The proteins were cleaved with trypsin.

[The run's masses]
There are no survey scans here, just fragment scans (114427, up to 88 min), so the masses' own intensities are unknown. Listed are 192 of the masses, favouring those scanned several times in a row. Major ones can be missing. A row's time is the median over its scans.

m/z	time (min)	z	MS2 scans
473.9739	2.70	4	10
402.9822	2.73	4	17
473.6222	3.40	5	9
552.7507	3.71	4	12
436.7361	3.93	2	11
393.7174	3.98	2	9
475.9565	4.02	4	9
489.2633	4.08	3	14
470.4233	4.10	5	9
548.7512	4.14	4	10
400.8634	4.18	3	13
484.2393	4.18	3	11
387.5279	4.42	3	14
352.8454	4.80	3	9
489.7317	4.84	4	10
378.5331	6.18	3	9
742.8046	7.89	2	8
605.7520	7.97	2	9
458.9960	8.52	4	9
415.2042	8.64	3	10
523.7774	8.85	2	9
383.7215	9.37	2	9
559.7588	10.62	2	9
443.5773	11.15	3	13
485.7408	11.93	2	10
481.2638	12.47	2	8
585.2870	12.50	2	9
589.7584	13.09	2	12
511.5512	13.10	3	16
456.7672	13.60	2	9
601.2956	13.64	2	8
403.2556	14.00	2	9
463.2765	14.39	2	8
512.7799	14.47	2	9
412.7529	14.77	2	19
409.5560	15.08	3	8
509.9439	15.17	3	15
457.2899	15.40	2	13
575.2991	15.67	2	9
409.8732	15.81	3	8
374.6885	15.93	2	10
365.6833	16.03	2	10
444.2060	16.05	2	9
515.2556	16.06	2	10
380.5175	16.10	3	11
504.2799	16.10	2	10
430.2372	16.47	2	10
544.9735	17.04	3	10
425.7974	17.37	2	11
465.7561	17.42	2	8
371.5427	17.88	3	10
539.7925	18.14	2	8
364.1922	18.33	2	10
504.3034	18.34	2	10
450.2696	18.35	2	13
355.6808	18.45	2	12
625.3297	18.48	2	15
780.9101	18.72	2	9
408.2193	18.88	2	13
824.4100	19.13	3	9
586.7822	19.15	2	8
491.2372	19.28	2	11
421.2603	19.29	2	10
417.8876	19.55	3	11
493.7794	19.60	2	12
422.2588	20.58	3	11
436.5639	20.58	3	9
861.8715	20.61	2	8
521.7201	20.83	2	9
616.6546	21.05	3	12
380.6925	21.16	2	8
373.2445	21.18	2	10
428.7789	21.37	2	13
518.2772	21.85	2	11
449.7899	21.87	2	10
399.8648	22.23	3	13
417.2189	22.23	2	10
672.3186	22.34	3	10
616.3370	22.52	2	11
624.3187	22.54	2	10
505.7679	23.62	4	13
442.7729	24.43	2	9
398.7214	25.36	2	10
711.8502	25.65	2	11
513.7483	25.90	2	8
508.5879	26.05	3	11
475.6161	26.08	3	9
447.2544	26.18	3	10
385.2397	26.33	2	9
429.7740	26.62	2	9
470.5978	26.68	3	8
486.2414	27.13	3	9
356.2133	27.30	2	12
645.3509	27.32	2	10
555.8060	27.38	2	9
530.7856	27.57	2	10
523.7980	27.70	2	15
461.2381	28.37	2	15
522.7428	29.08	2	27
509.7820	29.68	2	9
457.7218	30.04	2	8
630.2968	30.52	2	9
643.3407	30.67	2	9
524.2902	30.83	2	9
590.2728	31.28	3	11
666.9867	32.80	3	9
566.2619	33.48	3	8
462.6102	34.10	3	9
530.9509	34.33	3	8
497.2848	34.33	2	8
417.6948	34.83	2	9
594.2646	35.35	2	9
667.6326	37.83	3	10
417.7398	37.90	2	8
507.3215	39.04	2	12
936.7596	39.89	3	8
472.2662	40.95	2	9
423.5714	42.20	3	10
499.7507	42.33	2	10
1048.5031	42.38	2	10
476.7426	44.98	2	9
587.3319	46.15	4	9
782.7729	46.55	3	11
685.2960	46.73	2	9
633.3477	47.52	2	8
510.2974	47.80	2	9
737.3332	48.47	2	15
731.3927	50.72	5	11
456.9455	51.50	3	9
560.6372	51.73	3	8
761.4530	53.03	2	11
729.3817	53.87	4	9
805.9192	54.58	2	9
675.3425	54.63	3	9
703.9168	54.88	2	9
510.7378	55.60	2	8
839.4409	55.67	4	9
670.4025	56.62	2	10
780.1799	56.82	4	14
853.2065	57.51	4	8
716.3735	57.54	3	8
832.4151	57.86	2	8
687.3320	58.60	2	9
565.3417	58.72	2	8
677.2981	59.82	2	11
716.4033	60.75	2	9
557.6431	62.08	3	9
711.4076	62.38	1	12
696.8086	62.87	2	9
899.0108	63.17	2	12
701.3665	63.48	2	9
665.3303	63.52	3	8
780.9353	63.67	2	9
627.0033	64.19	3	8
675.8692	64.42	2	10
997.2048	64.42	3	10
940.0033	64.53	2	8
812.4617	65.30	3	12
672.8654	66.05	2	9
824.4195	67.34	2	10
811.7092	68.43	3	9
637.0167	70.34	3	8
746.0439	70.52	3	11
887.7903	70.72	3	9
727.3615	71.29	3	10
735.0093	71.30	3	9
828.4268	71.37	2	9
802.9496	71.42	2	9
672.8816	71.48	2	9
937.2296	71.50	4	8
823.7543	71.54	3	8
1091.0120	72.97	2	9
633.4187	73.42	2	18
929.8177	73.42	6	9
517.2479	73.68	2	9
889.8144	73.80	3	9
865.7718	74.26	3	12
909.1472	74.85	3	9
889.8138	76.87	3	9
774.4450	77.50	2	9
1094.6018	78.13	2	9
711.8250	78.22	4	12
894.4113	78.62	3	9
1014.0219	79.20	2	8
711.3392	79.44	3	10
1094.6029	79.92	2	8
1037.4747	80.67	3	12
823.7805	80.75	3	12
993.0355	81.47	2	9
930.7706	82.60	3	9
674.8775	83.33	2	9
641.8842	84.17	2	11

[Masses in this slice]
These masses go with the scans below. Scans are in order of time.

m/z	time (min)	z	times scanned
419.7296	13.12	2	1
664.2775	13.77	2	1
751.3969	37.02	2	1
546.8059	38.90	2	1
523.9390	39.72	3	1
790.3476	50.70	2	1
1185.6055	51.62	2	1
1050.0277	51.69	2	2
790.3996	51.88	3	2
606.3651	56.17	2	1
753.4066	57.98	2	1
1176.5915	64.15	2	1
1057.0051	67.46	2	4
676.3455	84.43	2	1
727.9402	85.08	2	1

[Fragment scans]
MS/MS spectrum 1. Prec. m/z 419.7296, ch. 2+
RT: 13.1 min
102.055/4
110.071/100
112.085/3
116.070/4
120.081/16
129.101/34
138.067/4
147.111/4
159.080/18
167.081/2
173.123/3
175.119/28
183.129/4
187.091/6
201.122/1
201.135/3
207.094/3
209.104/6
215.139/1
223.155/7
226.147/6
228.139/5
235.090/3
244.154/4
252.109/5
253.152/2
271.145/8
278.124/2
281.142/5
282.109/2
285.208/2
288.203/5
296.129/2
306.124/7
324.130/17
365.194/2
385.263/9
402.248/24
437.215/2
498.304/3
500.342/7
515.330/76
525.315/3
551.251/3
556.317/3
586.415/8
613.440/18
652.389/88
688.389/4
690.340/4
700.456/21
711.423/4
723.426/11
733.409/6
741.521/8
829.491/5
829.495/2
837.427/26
Interpreted peaks: [(175.12, "y1 +R"), (288.20, "y2 +L"), (402.25, "y3 +N"), (515.33, "y4 +L"), (652.39, "y5 +H"), (723.43, "y6 +A"), (324.13, "b3 +DAH"), (437.22, "b4 +L"), (498.30, "y4-NH3"), (306.12, "b3-H2O"), (209.10, "internal AH"), (365.19, "internal HLN"), (110.07, "imm(H)")]
Suggested sequence: DAHLNLR, 0.99

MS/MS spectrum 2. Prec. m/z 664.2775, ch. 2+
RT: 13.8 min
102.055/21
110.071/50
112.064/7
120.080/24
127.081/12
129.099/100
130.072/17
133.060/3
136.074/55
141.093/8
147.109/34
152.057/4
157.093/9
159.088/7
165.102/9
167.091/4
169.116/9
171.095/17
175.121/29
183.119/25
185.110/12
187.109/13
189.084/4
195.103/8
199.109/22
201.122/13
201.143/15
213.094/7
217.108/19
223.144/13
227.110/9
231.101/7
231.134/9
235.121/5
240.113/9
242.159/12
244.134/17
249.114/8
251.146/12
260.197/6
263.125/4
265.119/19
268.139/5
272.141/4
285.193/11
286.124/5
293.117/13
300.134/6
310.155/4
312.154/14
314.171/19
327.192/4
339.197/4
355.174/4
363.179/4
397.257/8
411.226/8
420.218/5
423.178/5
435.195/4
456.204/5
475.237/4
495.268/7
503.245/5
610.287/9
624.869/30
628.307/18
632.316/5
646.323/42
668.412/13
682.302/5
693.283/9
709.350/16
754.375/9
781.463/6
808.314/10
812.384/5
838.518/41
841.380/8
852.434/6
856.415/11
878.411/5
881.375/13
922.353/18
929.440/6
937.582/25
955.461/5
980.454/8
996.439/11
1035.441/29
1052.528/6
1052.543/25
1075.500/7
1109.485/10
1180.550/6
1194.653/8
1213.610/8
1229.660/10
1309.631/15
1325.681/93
Interpreted peaks: [(175.12, "y1 +R"), (435.20, "y3 +ME"), (693.28, "y5 +EE"), (808.31, "y6 +D"), (922.35, "y7 +N"), (1035.44, "y8 +L"), (293.12, "b2 +YE"), (265.12, "a2"), (102.06, "imm(E)"), (136.07, "imm(Y)")]
Suggested sequence: YELNDEEMER, 0.90

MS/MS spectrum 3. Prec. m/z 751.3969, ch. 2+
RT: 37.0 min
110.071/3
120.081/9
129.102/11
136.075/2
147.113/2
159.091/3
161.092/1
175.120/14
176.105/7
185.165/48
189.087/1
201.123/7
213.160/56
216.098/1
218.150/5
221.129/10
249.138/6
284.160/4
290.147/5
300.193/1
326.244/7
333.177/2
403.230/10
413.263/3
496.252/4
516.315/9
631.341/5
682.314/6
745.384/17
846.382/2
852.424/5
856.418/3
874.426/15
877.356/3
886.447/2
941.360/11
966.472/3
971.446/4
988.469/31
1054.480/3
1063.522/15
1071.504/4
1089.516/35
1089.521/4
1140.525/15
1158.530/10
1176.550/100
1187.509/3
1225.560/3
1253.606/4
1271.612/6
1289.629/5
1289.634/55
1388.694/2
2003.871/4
Interpreted peaks: [(175.12, "y1 +R"), (290.15, "y2 +D"), (403.23, "y3 +L"), (516.32, "y4 +I"), (631.34, "y5 +D"), (745.38, "y6 +N"), (874.43, "y7 +E"), (988.47, "y8 +N"), (1089.52, "y9 +T"), (1176.55, "y10 +S"), (1289.63, "y11 +I"), (1388.69, "y12 +V"), (213.16, "b2 +LV"), (326.24, "b3 +I"), (856.42, "y7-H2O"), (971.45, "y8-NH3"), (1071.50, "y9-H2O"), (1158.53, "y10-H2O"), (1271.61, "y11-H2O"), (185.17, "a2"), (161.09, "internal ST-CO"), (189.09, "internal ST"), (201.12, "internal IS"), (216.10, "internal TN"), (300.19, "internal VIS")]
Suggested sequence: LVISTNENDILDR, 0.99

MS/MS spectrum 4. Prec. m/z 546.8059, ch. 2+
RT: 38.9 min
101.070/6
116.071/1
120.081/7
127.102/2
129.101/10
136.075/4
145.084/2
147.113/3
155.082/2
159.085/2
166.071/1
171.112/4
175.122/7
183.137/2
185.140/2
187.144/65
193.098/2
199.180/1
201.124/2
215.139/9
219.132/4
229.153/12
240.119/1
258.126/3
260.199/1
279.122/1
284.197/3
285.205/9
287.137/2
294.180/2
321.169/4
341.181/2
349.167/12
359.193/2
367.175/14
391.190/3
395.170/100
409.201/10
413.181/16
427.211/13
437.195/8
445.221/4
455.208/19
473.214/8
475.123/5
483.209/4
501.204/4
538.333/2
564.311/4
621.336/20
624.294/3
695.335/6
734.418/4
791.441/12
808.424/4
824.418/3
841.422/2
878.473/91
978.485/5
Interpreted peaks: [(175.12, "y1 +R"), (564.31, "y4 +FIE"), (621.34, "y5 +G"), (734.42, "y6 +I"), (791.44, "y7 +G"), (878.47, "y8 +S"), (215.14, "b2 +TI"), (359.19, "b4 +SG"), (287.14, "y2-NH3"), (341.18, "b4-H2O"), (187.14, "a2"), (171.11, "internal GI"), (201.12, "internal IS"), (120.08, "imm(F)")]
Suggested sequence: TISGIGFIER, 0.98

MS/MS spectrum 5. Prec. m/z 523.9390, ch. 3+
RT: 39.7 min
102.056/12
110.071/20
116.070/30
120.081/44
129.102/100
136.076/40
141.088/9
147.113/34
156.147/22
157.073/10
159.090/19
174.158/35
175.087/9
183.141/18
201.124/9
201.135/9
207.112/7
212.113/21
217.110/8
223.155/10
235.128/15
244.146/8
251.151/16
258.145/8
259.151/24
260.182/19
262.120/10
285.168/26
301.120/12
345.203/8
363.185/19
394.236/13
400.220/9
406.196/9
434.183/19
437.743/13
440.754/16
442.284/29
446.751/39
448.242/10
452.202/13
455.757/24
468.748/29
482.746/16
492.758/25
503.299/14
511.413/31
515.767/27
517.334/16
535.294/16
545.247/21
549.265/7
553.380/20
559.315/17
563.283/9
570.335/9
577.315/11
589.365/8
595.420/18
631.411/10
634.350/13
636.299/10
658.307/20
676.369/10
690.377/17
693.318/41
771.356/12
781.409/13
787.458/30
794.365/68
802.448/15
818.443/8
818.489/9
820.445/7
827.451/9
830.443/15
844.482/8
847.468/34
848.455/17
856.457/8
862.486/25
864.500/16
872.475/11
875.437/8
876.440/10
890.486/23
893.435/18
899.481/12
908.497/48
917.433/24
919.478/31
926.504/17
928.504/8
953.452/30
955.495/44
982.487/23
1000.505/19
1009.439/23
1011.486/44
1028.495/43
Interpreted peaks: [(147.11, "y1 +K"), (363.19, "y3 +SE"), (549.27, "y4 +W"), (636.30, "y5 +S"), (693.32, "y6 +G"), (794.37, "y7 +T"), (893.44, "y8 +V"), (258.15, "b3 +VGT"), (400.22, "b5 +AA"), (563.28, "b6 +Y"), (676.37, "b7 +L"), (875.44, "y8-H2O"), (129.10, "a2"), (102.06, "imm(E)"), (136.08, "imm(Y)"), (159.09, "imm(W)"), (876.44, "y8-H2O isotope")]
Suggested sequence: VGTAAYLVTGSWSEK at M+1, 0.99

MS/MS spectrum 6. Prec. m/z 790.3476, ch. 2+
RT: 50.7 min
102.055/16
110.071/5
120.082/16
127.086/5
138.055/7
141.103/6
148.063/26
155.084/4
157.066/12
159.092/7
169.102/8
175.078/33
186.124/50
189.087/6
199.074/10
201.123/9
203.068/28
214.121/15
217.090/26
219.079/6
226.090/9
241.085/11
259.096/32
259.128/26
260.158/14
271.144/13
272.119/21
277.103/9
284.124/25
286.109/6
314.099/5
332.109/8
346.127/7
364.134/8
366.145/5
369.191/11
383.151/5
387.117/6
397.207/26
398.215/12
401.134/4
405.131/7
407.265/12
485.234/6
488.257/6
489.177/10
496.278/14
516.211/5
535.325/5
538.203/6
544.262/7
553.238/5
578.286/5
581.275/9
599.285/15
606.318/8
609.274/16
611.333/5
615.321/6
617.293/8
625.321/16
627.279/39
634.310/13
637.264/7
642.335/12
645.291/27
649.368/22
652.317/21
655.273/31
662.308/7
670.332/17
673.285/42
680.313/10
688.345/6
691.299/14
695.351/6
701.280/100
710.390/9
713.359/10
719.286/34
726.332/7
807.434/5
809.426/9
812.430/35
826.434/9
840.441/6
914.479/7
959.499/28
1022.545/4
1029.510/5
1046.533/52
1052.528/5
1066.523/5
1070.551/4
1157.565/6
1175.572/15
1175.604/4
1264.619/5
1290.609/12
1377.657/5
Interpreted peaks: [(407.27, "y3 +FLK"), (535.33, "y4 +Q"), (649.37, "y5 +N"), (812.43, "y6 +Y"), (959.50, "y7 +F"), (1046.53, "y8 +S"), (1175.57, "y9 +E"), (1290.61, "y10 +D"), (1377.66, "y11 +S"), (203.07, "b2 +DS"), (405.13, "b4 +SD"), (1029.51, "y8-NH3"), (1157.57, "y9-H2O"), (680.31, "y11-H2O^2+"), (387.12, "b4-H2O"), (102.06, "imm(E)"), (120.08, "imm(F)")]
Suggested sequence: DSSDESFYNQFLK, 0.99

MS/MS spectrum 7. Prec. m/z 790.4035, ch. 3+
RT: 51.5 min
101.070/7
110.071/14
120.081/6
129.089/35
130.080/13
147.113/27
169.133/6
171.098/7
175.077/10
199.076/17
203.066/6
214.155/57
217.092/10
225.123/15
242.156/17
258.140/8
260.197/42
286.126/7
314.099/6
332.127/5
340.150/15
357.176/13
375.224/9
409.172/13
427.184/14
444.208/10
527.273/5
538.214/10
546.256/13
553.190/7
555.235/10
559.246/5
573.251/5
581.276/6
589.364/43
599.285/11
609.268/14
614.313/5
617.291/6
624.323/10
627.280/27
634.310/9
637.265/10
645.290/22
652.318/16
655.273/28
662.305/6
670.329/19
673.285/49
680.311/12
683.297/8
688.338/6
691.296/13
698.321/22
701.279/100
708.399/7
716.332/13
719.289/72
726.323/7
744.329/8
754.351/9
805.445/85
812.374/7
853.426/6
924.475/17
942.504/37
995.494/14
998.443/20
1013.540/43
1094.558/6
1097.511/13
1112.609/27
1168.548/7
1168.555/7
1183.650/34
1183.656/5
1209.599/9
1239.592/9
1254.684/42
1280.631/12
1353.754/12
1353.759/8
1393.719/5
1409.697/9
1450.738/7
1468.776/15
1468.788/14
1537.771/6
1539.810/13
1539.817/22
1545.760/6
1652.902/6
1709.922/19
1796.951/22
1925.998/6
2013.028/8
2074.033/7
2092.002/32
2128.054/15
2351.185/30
Interpreted peaks: [(147.11, "y1 +K"), (260.20, "y2 +I"), (375.22, "y3 +D"), (708.40, "y6 +SFV"), (805.45, "y7 +P"), (942.50, "y8 +H"), (1013.54, "y9 +A"), (1112.61, "y10 +V"), (1183.65, "y11 +A"), (1254.68, "y12 +A"), (1353.75, "y13 +V"), (1468.78, "y14 +D"), (1539.82, "y15 +A"), (1652.90, "y16 +L"), (1709.92, "y17 +G"), (1796.95, "y18 +S"), (1926.00, "y19 +E"), (2013.03, "y20 +S"), (2128.05, "y21 +D"), (357.18, "b3 +QID"), (444.21, "b4 +S"), (573.25, "b5 +E"), (225.12, "b2-NH3"), (340.15, "b3-NH3"), (427.18, "b4-NH3"), (555.24, "b5-H2O"), (812.37, "b8-H2O"), (998.44, "b10-H2O"), (1097.51, "b11-H2O"), (1168.55, "b12-H2O"), (1239.59, "b13-H2O"), (1409.70, "b15-H2O"), (2092.00, "b21-H2O"), (101.07, "a1"), (214.16, "a2"), (203.07, "internal DS"), (546.26, "internal PSFVD"), (110.07, "imm(H)"), (120.08, "imm(F)")]
Suggested sequence: QIDSESGLADVAAVAHPSFVDIK, 0.99

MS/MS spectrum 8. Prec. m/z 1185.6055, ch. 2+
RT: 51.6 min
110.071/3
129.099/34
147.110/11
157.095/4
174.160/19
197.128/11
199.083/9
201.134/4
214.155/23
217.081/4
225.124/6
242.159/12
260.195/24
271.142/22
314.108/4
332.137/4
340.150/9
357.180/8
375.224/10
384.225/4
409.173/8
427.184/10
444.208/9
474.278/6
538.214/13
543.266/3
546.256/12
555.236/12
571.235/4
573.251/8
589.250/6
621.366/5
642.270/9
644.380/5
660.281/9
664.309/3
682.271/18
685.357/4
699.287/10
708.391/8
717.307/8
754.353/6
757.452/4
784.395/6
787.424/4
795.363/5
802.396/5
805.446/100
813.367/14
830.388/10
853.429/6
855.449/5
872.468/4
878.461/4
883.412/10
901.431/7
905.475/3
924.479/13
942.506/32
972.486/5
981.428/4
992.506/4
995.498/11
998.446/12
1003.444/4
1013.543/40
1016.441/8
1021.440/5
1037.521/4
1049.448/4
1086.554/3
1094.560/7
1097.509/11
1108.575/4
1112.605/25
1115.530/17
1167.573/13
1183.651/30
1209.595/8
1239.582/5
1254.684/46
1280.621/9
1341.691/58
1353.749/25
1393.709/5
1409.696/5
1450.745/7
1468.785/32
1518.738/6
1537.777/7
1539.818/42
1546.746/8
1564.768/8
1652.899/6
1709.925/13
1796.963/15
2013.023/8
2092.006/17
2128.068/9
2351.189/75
Interpreted peaks: [(147.11, "y1 +K"), (260.20, "y2 +I"), (375.22, "y3 +D"), (621.37, "y5 +FV"), (708.39, "y6 +S"), (805.45, "y7 +P"), (942.51, "y8 +H"), (1013.54, "y9 +A"), (1112.61, "y10 +V"), (1183.65, "y11 +A"), (1254.68, "y12 +A"), (1353.75, "y13 +V"), (1468.79, "y14 +D"), (1539.82, "y15 +A"), (1652.90, "y16 +L"), (1709.93, "y17 +G"), (855.45, "y17^2+"), (1796.96, "y18 +S"), (2013.02, "y20 +SE"), (2128.07, "y21 +D"), (357.18, "b3 +QID"), (444.21, "b4 +S"), (573.25, "b5 +E"), (660.28, "b6 +S"), (717.31, "b7 +G"), (830.39, "b8 +L"), (901.43, "b9 +A"), (1016.44, "b10 +D"), (1115.53, "b11 +V"), (1564.77, "b16"), (787.42, "y7-H2O"), (924.48, "y8-H2O"), (1450.75, "y14-H2O"), (225.12, "b2-NH3"), (340.15, "b3-NH3"), (427.18, "b4-NH3"), (555.24, "b5-H2O"), (642.27, "b6-H2O"), (699.29, "b7-H2O"), (813.37, "b8-NH3"), (883.41, "b9-H2O"), (998.45, "b10-H2O"), (1097.51, "b11-H2O"), (1239.58, "b13-H2O"), (1409.70, "b15-H2O"), (1546.75, "b16-H2O"), (2092.01, "b21-H2O"), (214.16, "a2"), (802.40, "a8"), (217.08, "internal SE"), (546.26, "internal PSFVD"), (110.07, "imm(H)")]
Suggested sequence: QIDSESGLADVAAVAHPSFVDIK at M+1, 0.99

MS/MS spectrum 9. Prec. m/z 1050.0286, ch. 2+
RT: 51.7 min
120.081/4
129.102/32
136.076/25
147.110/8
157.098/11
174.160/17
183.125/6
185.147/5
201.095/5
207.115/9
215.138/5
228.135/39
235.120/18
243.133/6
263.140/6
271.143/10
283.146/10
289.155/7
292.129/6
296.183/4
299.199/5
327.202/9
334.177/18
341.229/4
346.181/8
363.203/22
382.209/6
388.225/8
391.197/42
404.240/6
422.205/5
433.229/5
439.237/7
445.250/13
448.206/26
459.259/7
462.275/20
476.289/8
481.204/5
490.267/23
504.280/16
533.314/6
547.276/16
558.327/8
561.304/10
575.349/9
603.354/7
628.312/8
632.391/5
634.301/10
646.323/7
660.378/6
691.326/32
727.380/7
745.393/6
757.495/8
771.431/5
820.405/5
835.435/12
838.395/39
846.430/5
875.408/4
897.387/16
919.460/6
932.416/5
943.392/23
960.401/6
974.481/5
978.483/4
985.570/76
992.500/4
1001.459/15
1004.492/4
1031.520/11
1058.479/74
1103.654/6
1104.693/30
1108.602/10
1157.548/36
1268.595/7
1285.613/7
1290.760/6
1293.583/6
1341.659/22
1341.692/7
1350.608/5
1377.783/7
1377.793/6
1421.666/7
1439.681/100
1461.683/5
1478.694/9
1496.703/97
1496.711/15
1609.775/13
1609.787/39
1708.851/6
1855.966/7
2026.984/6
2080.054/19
Interpreted peaks: [(448.21, "y4"), (547.28, "y5 +V"), (634.30, "y6 +S"), (691.33, "y7 +G"), (838.40, "y8 +F"), (1001.46, "y9 +Y"), (1058.48, "y10 +G"), (1157.55, "y11 +V"), (1285.61, "y12 +Q"), (1439.68, "y14 +PG"), (1496.70, "y15 +G"), (1609.79, "y16 +L"), (157.10, "b2 +GV"), (228.14, "b3 +A"), (391.20, "b4 +Y"), (490.27, "b5 +V"), (603.35, "b6 +L"), (660.38, "b7 +G"), (1421.67, "y14-H2O"), (1478.69, "y15-H2O"), (129.10, "a2"), (363.20, "a4"), (462.28, "a5"), (263.14, "internal YV"), (292.13, "internal FGS"), (334.18, "internal VAY"), (382.21, "internal PGQV"), (120.08, "imm(F)"), (136.08, "imm(Y)")]
Suggested sequence: GVAYVLGPGQVGYFGSVGEDK, 0.99

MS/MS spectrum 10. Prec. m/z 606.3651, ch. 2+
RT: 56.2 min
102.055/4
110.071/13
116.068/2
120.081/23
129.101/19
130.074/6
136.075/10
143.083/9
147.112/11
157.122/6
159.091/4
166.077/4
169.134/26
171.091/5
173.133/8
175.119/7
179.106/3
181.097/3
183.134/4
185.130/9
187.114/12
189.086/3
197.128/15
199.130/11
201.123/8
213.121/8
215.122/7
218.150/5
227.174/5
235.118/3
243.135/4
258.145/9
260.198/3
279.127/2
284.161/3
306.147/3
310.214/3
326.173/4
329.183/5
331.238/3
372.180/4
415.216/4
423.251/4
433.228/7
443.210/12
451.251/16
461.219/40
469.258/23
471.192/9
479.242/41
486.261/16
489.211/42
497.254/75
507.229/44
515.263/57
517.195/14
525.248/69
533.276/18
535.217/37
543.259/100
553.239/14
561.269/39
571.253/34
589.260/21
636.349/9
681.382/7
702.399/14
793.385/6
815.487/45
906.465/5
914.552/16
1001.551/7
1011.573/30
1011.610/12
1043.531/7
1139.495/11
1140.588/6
Interpreted peaks: [(147.11, "y1 +K"), (218.15, "y2 +A"), (331.24, "y3 +I"), (702.40, "y6 +EEL"), (815.49, "y7 +L"), (914.55, "y8 +V"), (1011.61, "y9 +P"), (201.12, "b2 +LS"), (129.10, "y1-H2O"), (102.06, "imm(E)")]
Suggested sequence: LSPVLEELIAK, 0.90

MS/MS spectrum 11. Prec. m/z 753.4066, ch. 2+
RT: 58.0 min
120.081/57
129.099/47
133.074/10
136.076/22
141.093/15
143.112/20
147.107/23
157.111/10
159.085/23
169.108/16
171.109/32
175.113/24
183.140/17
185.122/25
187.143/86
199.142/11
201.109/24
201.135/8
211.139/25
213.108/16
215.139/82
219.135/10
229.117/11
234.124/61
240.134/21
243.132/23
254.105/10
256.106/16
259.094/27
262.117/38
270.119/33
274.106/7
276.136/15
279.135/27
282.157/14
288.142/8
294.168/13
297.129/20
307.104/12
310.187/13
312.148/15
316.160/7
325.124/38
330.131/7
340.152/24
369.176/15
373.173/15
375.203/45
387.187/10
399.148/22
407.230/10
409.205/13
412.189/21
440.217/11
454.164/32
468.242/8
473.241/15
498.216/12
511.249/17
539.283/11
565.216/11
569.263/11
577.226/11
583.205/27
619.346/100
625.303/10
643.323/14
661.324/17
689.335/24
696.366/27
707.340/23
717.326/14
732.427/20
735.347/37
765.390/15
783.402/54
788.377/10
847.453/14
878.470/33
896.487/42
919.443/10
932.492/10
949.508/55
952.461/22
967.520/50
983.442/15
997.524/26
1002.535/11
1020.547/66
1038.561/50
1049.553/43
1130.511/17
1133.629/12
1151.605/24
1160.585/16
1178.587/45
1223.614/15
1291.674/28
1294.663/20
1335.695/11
Interpreted peaks: [(409.21, "y3 +FDK"), (619.35, "y5 +PL"), (732.43, "y6 +I"), (847.45, "y7 +D"), (1049.55, "y9 +TT"), (1178.59, "y10 +E"), (1291.67, "y11 +I"), (215.14, "b2 +TL"), (1160.59, "y10-H2O"), (187.14, "a2"), (473.24, "internal PLFD"), (120.08, "imm(F)")]
Suggested sequence: TLIETTDIPLFDK, 0.99

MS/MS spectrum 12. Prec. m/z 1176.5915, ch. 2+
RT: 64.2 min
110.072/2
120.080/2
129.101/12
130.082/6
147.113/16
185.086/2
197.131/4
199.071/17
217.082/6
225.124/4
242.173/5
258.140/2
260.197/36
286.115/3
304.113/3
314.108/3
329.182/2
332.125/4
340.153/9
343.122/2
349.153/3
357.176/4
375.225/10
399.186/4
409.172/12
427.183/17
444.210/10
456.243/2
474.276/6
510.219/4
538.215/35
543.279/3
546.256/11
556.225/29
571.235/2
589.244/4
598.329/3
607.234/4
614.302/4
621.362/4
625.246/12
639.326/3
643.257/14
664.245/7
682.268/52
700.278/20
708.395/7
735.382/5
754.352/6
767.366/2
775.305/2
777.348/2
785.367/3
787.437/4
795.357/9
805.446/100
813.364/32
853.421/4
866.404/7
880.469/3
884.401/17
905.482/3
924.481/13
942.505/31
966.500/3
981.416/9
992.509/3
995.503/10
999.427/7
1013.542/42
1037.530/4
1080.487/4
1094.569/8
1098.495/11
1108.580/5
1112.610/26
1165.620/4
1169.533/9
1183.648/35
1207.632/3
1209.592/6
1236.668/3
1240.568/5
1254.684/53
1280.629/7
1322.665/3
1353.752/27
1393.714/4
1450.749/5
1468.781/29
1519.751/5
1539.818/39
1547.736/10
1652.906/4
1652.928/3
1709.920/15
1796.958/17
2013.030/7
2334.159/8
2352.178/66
Compared with scan 7, this peptide measures about 17.02 Da lighter. The peaks in common include scan 7's y12, y13, y14, y15, y16, y17, y18 and y20. Moved by the same mass: that scan's b3 to 340.15, b4 to 427.18, b5 to 556.23.
Interpreted peaks: [(147.11, "y1 +K"), (260.20, "y2 +I"), (375.23, "y3 +D"), (621.36, "y5 +FV"), (708.40, "y6 +S"), (805.45, "y7 +P"), (942.51, "y8 +H"), (1013.54, "y9 +A"), (1112.61, "y10 +V"), (1183.65, "y11 +A"), (1254.68, "y12 +A"), (1353.75, "y13 +V"), (1468.78, "y14 +D"), (1539.82, "y15 +A"), (1652.91, "y16 +L"), (1709.92, "y17 +G"), (1796.96, "y18 +S"), (2013.03, "y20 +SE"), (225.12, "b2 +(-17.03)-QI"), (340.15, "b3 +D"), (427.18, "b4 +S"), (556.23, "b5 +E"), (643.26, "b6 +S"), (700.28, "b7 +G"), (813.36, "b8 +L"), (884.40, "b9 +A"), (999.43, "b10 +D"), (1098.50, "b11 +V"), (1169.53, "b12 +A"), (1240.57, "b13 +A"), (1547.74, "b16 +VAH"), (129.10, "y1-H2O"), (787.44, "y7-H2O"), (1236.67, "y12-H2O"), (409.17, "b4-H2O"), (538.22, "b5-H2O"), (625.25, "b6-H2O"), (682.27, "b7-H2O"), (795.36, "b8-H2O"), (981.42, "b10-H2O"), (1080.49, "b11-H2O"), (197.13, "a2"), (399.19, "a4"), (785.37, "a8"), (2352.18, "precursor"), (199.07, "internal SE-H2O"), (217.08, "internal SE"), (304.11, "internal SES"), (329.18, "internal SGLA"), (357.18, "internal GLAD"), (546.26, "internal PSFVD"), (110.07, "imm(H)"), (120.08, "imm(F)")]
Suggested sequence: (-17.03)-QIDSESGLADVAAVAHPSFVDIK, 0.99

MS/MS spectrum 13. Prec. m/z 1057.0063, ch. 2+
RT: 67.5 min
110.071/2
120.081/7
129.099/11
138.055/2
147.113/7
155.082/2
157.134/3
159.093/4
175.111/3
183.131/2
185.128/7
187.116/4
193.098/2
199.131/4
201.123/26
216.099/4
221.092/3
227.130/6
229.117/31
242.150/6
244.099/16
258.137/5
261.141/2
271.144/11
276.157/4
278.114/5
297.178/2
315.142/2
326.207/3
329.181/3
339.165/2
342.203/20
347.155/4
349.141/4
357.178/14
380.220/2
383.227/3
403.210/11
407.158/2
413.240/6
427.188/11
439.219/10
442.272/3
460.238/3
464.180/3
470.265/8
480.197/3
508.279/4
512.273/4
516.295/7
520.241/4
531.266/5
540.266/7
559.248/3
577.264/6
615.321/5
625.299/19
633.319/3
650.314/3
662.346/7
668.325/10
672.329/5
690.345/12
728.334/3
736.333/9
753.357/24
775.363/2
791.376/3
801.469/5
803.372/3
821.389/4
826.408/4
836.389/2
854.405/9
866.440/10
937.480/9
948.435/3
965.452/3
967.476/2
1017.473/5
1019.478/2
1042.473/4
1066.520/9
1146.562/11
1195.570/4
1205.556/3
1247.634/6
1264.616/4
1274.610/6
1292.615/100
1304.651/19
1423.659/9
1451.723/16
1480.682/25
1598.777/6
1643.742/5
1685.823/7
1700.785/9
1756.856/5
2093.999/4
Interpreted peaks: [(147.11, "y1 +K"), (276.16, "y2 +E"), (439.22, "y3 +Y"), (625.30, "y4 +W"), (753.36, "y5 +Q"), (866.44, "y6 +I"), (937.48, "y7 +A"), (1066.52, "y8 +E"), (1195.57, "y9 +E"), (1292.62, "y10 +P"), (1423.66, "y11 +M"), (1480.68, "y12 +G"), (1643.74, "y13 +Y"), (1700.79, "y14 +G"), (229.12, "b2 +DI"), (342.20, "b3 +L"), (413.24, "b4 +A"), (470.27, "b5 +G"), (633.32, "b6 +Y"), (690.35, "b7 +G"), (821.39, "b8 +M"), (736.33, "y5-NH3"), (1274.61, "y10-H2O"), (615.32, "b6-H2O"), (672.33, "b7-H2O"), (803.37, "b8-H2O"), (201.12, "a2"), (157.13, "internal LA-CO"), (185.13, "internal LA"), (193.10, "internal GY-CO"), (221.09, "internal GY"), (242.15, "internal IQ"), (278.11, "internal GYG"), (540.27, "internal PEEAI"), (668.33, "internal PEEAIQ"), (159.09, "imm(W)")]
Suggested sequence: DILAGYGMPEEAIQWYEK, 0.99

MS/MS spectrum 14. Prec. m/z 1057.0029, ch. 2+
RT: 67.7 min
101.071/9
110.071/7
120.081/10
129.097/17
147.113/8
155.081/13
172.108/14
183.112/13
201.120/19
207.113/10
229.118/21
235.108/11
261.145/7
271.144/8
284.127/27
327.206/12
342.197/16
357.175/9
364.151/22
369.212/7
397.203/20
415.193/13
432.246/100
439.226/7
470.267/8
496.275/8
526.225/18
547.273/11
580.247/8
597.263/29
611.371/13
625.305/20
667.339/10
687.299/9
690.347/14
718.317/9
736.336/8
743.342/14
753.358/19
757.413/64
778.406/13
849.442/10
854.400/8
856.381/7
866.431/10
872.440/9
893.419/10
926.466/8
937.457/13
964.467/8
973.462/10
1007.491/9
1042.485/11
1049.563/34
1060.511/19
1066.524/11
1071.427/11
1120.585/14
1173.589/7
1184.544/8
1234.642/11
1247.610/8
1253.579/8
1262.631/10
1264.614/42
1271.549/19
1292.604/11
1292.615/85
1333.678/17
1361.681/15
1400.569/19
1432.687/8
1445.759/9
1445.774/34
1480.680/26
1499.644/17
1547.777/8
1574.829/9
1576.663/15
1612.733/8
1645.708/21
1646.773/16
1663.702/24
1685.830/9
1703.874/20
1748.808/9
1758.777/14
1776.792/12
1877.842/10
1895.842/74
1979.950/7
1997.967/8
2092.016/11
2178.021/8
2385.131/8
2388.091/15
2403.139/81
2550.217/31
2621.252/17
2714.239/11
The same precursor as scan 13 and at about the same time. Recurring here: that scan's y1, y3, y4, y5, y6, y8, y10 and y12.
Interpreted peaks: [(147.11, "y1 +K"), (439.23, "y3 +YE"), (625.31, "y4 +W"), (753.36, "y5 +Q"), (866.43, "y6 +I"), (1066.52, "y8 +EA"), (1292.62, "y10 +PE"), (1480.68, "y12 +GM"), (1997.97, "y17"), (229.12, "b2 +DI"), (470.27, "b5 +LAG"), (690.35, "b7 +YG"), (736.34, "y5-NH3"), (1979.95, "y17-H2O"), (101.07, "imm(Q)")]
Suggested sequence: DILAGYGMPEEAIQWYEK, 0.99

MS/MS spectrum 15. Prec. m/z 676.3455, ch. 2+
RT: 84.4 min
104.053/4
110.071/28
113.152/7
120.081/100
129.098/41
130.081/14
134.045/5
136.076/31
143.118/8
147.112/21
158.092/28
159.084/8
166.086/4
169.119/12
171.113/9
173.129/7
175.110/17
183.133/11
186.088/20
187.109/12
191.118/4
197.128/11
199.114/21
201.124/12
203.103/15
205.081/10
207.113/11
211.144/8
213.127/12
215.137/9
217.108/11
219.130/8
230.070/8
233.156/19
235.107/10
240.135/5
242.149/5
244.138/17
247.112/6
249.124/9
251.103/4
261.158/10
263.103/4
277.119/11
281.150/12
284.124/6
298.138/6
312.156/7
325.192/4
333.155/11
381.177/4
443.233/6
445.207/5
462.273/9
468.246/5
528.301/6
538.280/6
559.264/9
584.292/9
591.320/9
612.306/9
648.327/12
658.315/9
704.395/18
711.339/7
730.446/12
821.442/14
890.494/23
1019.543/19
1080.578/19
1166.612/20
Interpreted peaks: [(147.11, "y1 +K"), (462.27, "y3 +W(+15.99)L"), (591.32, "y4 +E"), (704.40, "y5 +L"), (890.49, "y7 +SV"), (1019.54, "y8 +E"), (1166.61, "y9 +F"), (186.09, "b2 +NA"), (333.16, "b3 +F"), (158.09, "a2"), (445.21, "internal LEW(+15.99)"), (120.08, "imm(F)")]
Suggested sequence: NAFESVLEW(+15.99)LK, 0.75

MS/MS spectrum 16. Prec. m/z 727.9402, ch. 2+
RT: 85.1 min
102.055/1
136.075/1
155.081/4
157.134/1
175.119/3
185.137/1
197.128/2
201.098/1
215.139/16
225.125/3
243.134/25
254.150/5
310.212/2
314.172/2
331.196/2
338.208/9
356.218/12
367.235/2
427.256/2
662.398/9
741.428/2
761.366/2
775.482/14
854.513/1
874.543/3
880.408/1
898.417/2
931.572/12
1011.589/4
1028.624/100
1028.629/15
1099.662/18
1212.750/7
Interpreted peaks: [(175.12, "y1 +R"), (662.40, "y5"), (775.48, "y6 +L"), (874.54, "y7 +V"), (931.57, "y8 +G"), (1028.62, "y9 +P"), (1099.66, "y10 +A"), (1212.75, "y11 +L"), (243.13, "b2 +EL"), (356.22, "b3 +L"), (427.26, "b4 +A"), (225.13, "b2-H2O"), (338.21, "b3-H2O"), (102.06, "a1"), (215.14, "a2"), (155.08, "internal PG"), (254.15, "internal PGV"), (367.24, "internal PGVL")]
Suggested sequence: ELLAPGVLFNLIR, 0.99

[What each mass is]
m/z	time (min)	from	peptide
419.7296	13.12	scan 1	DAHLNLR
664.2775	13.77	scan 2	YELNDEEMER
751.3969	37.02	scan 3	LVISTNENDILDR
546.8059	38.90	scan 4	TISGIGFIER
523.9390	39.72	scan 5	VGTAAYLVTGSWSEK at M+1
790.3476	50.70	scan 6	DSSDESFYNQFLK
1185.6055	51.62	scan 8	QIDSESGLADVAAVAHPSFVDIK at M+1
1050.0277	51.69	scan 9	GVAYVLGPGQVGYFGSVGEDK
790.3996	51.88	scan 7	QIDSESGLADVAAVAHPSFVDIK
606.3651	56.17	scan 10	LSPVLEELIAK
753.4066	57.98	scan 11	TLIETTDIPLFDK
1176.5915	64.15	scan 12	(-17.03)-QIDSESGLADVAAVAHPSFVDIK
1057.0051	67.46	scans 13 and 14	DILAGYGMPEEAIQWYEK
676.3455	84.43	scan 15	NAFESVLEW(+15.99)LK (uncertain)
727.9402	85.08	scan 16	ELLAPGVLFNLIR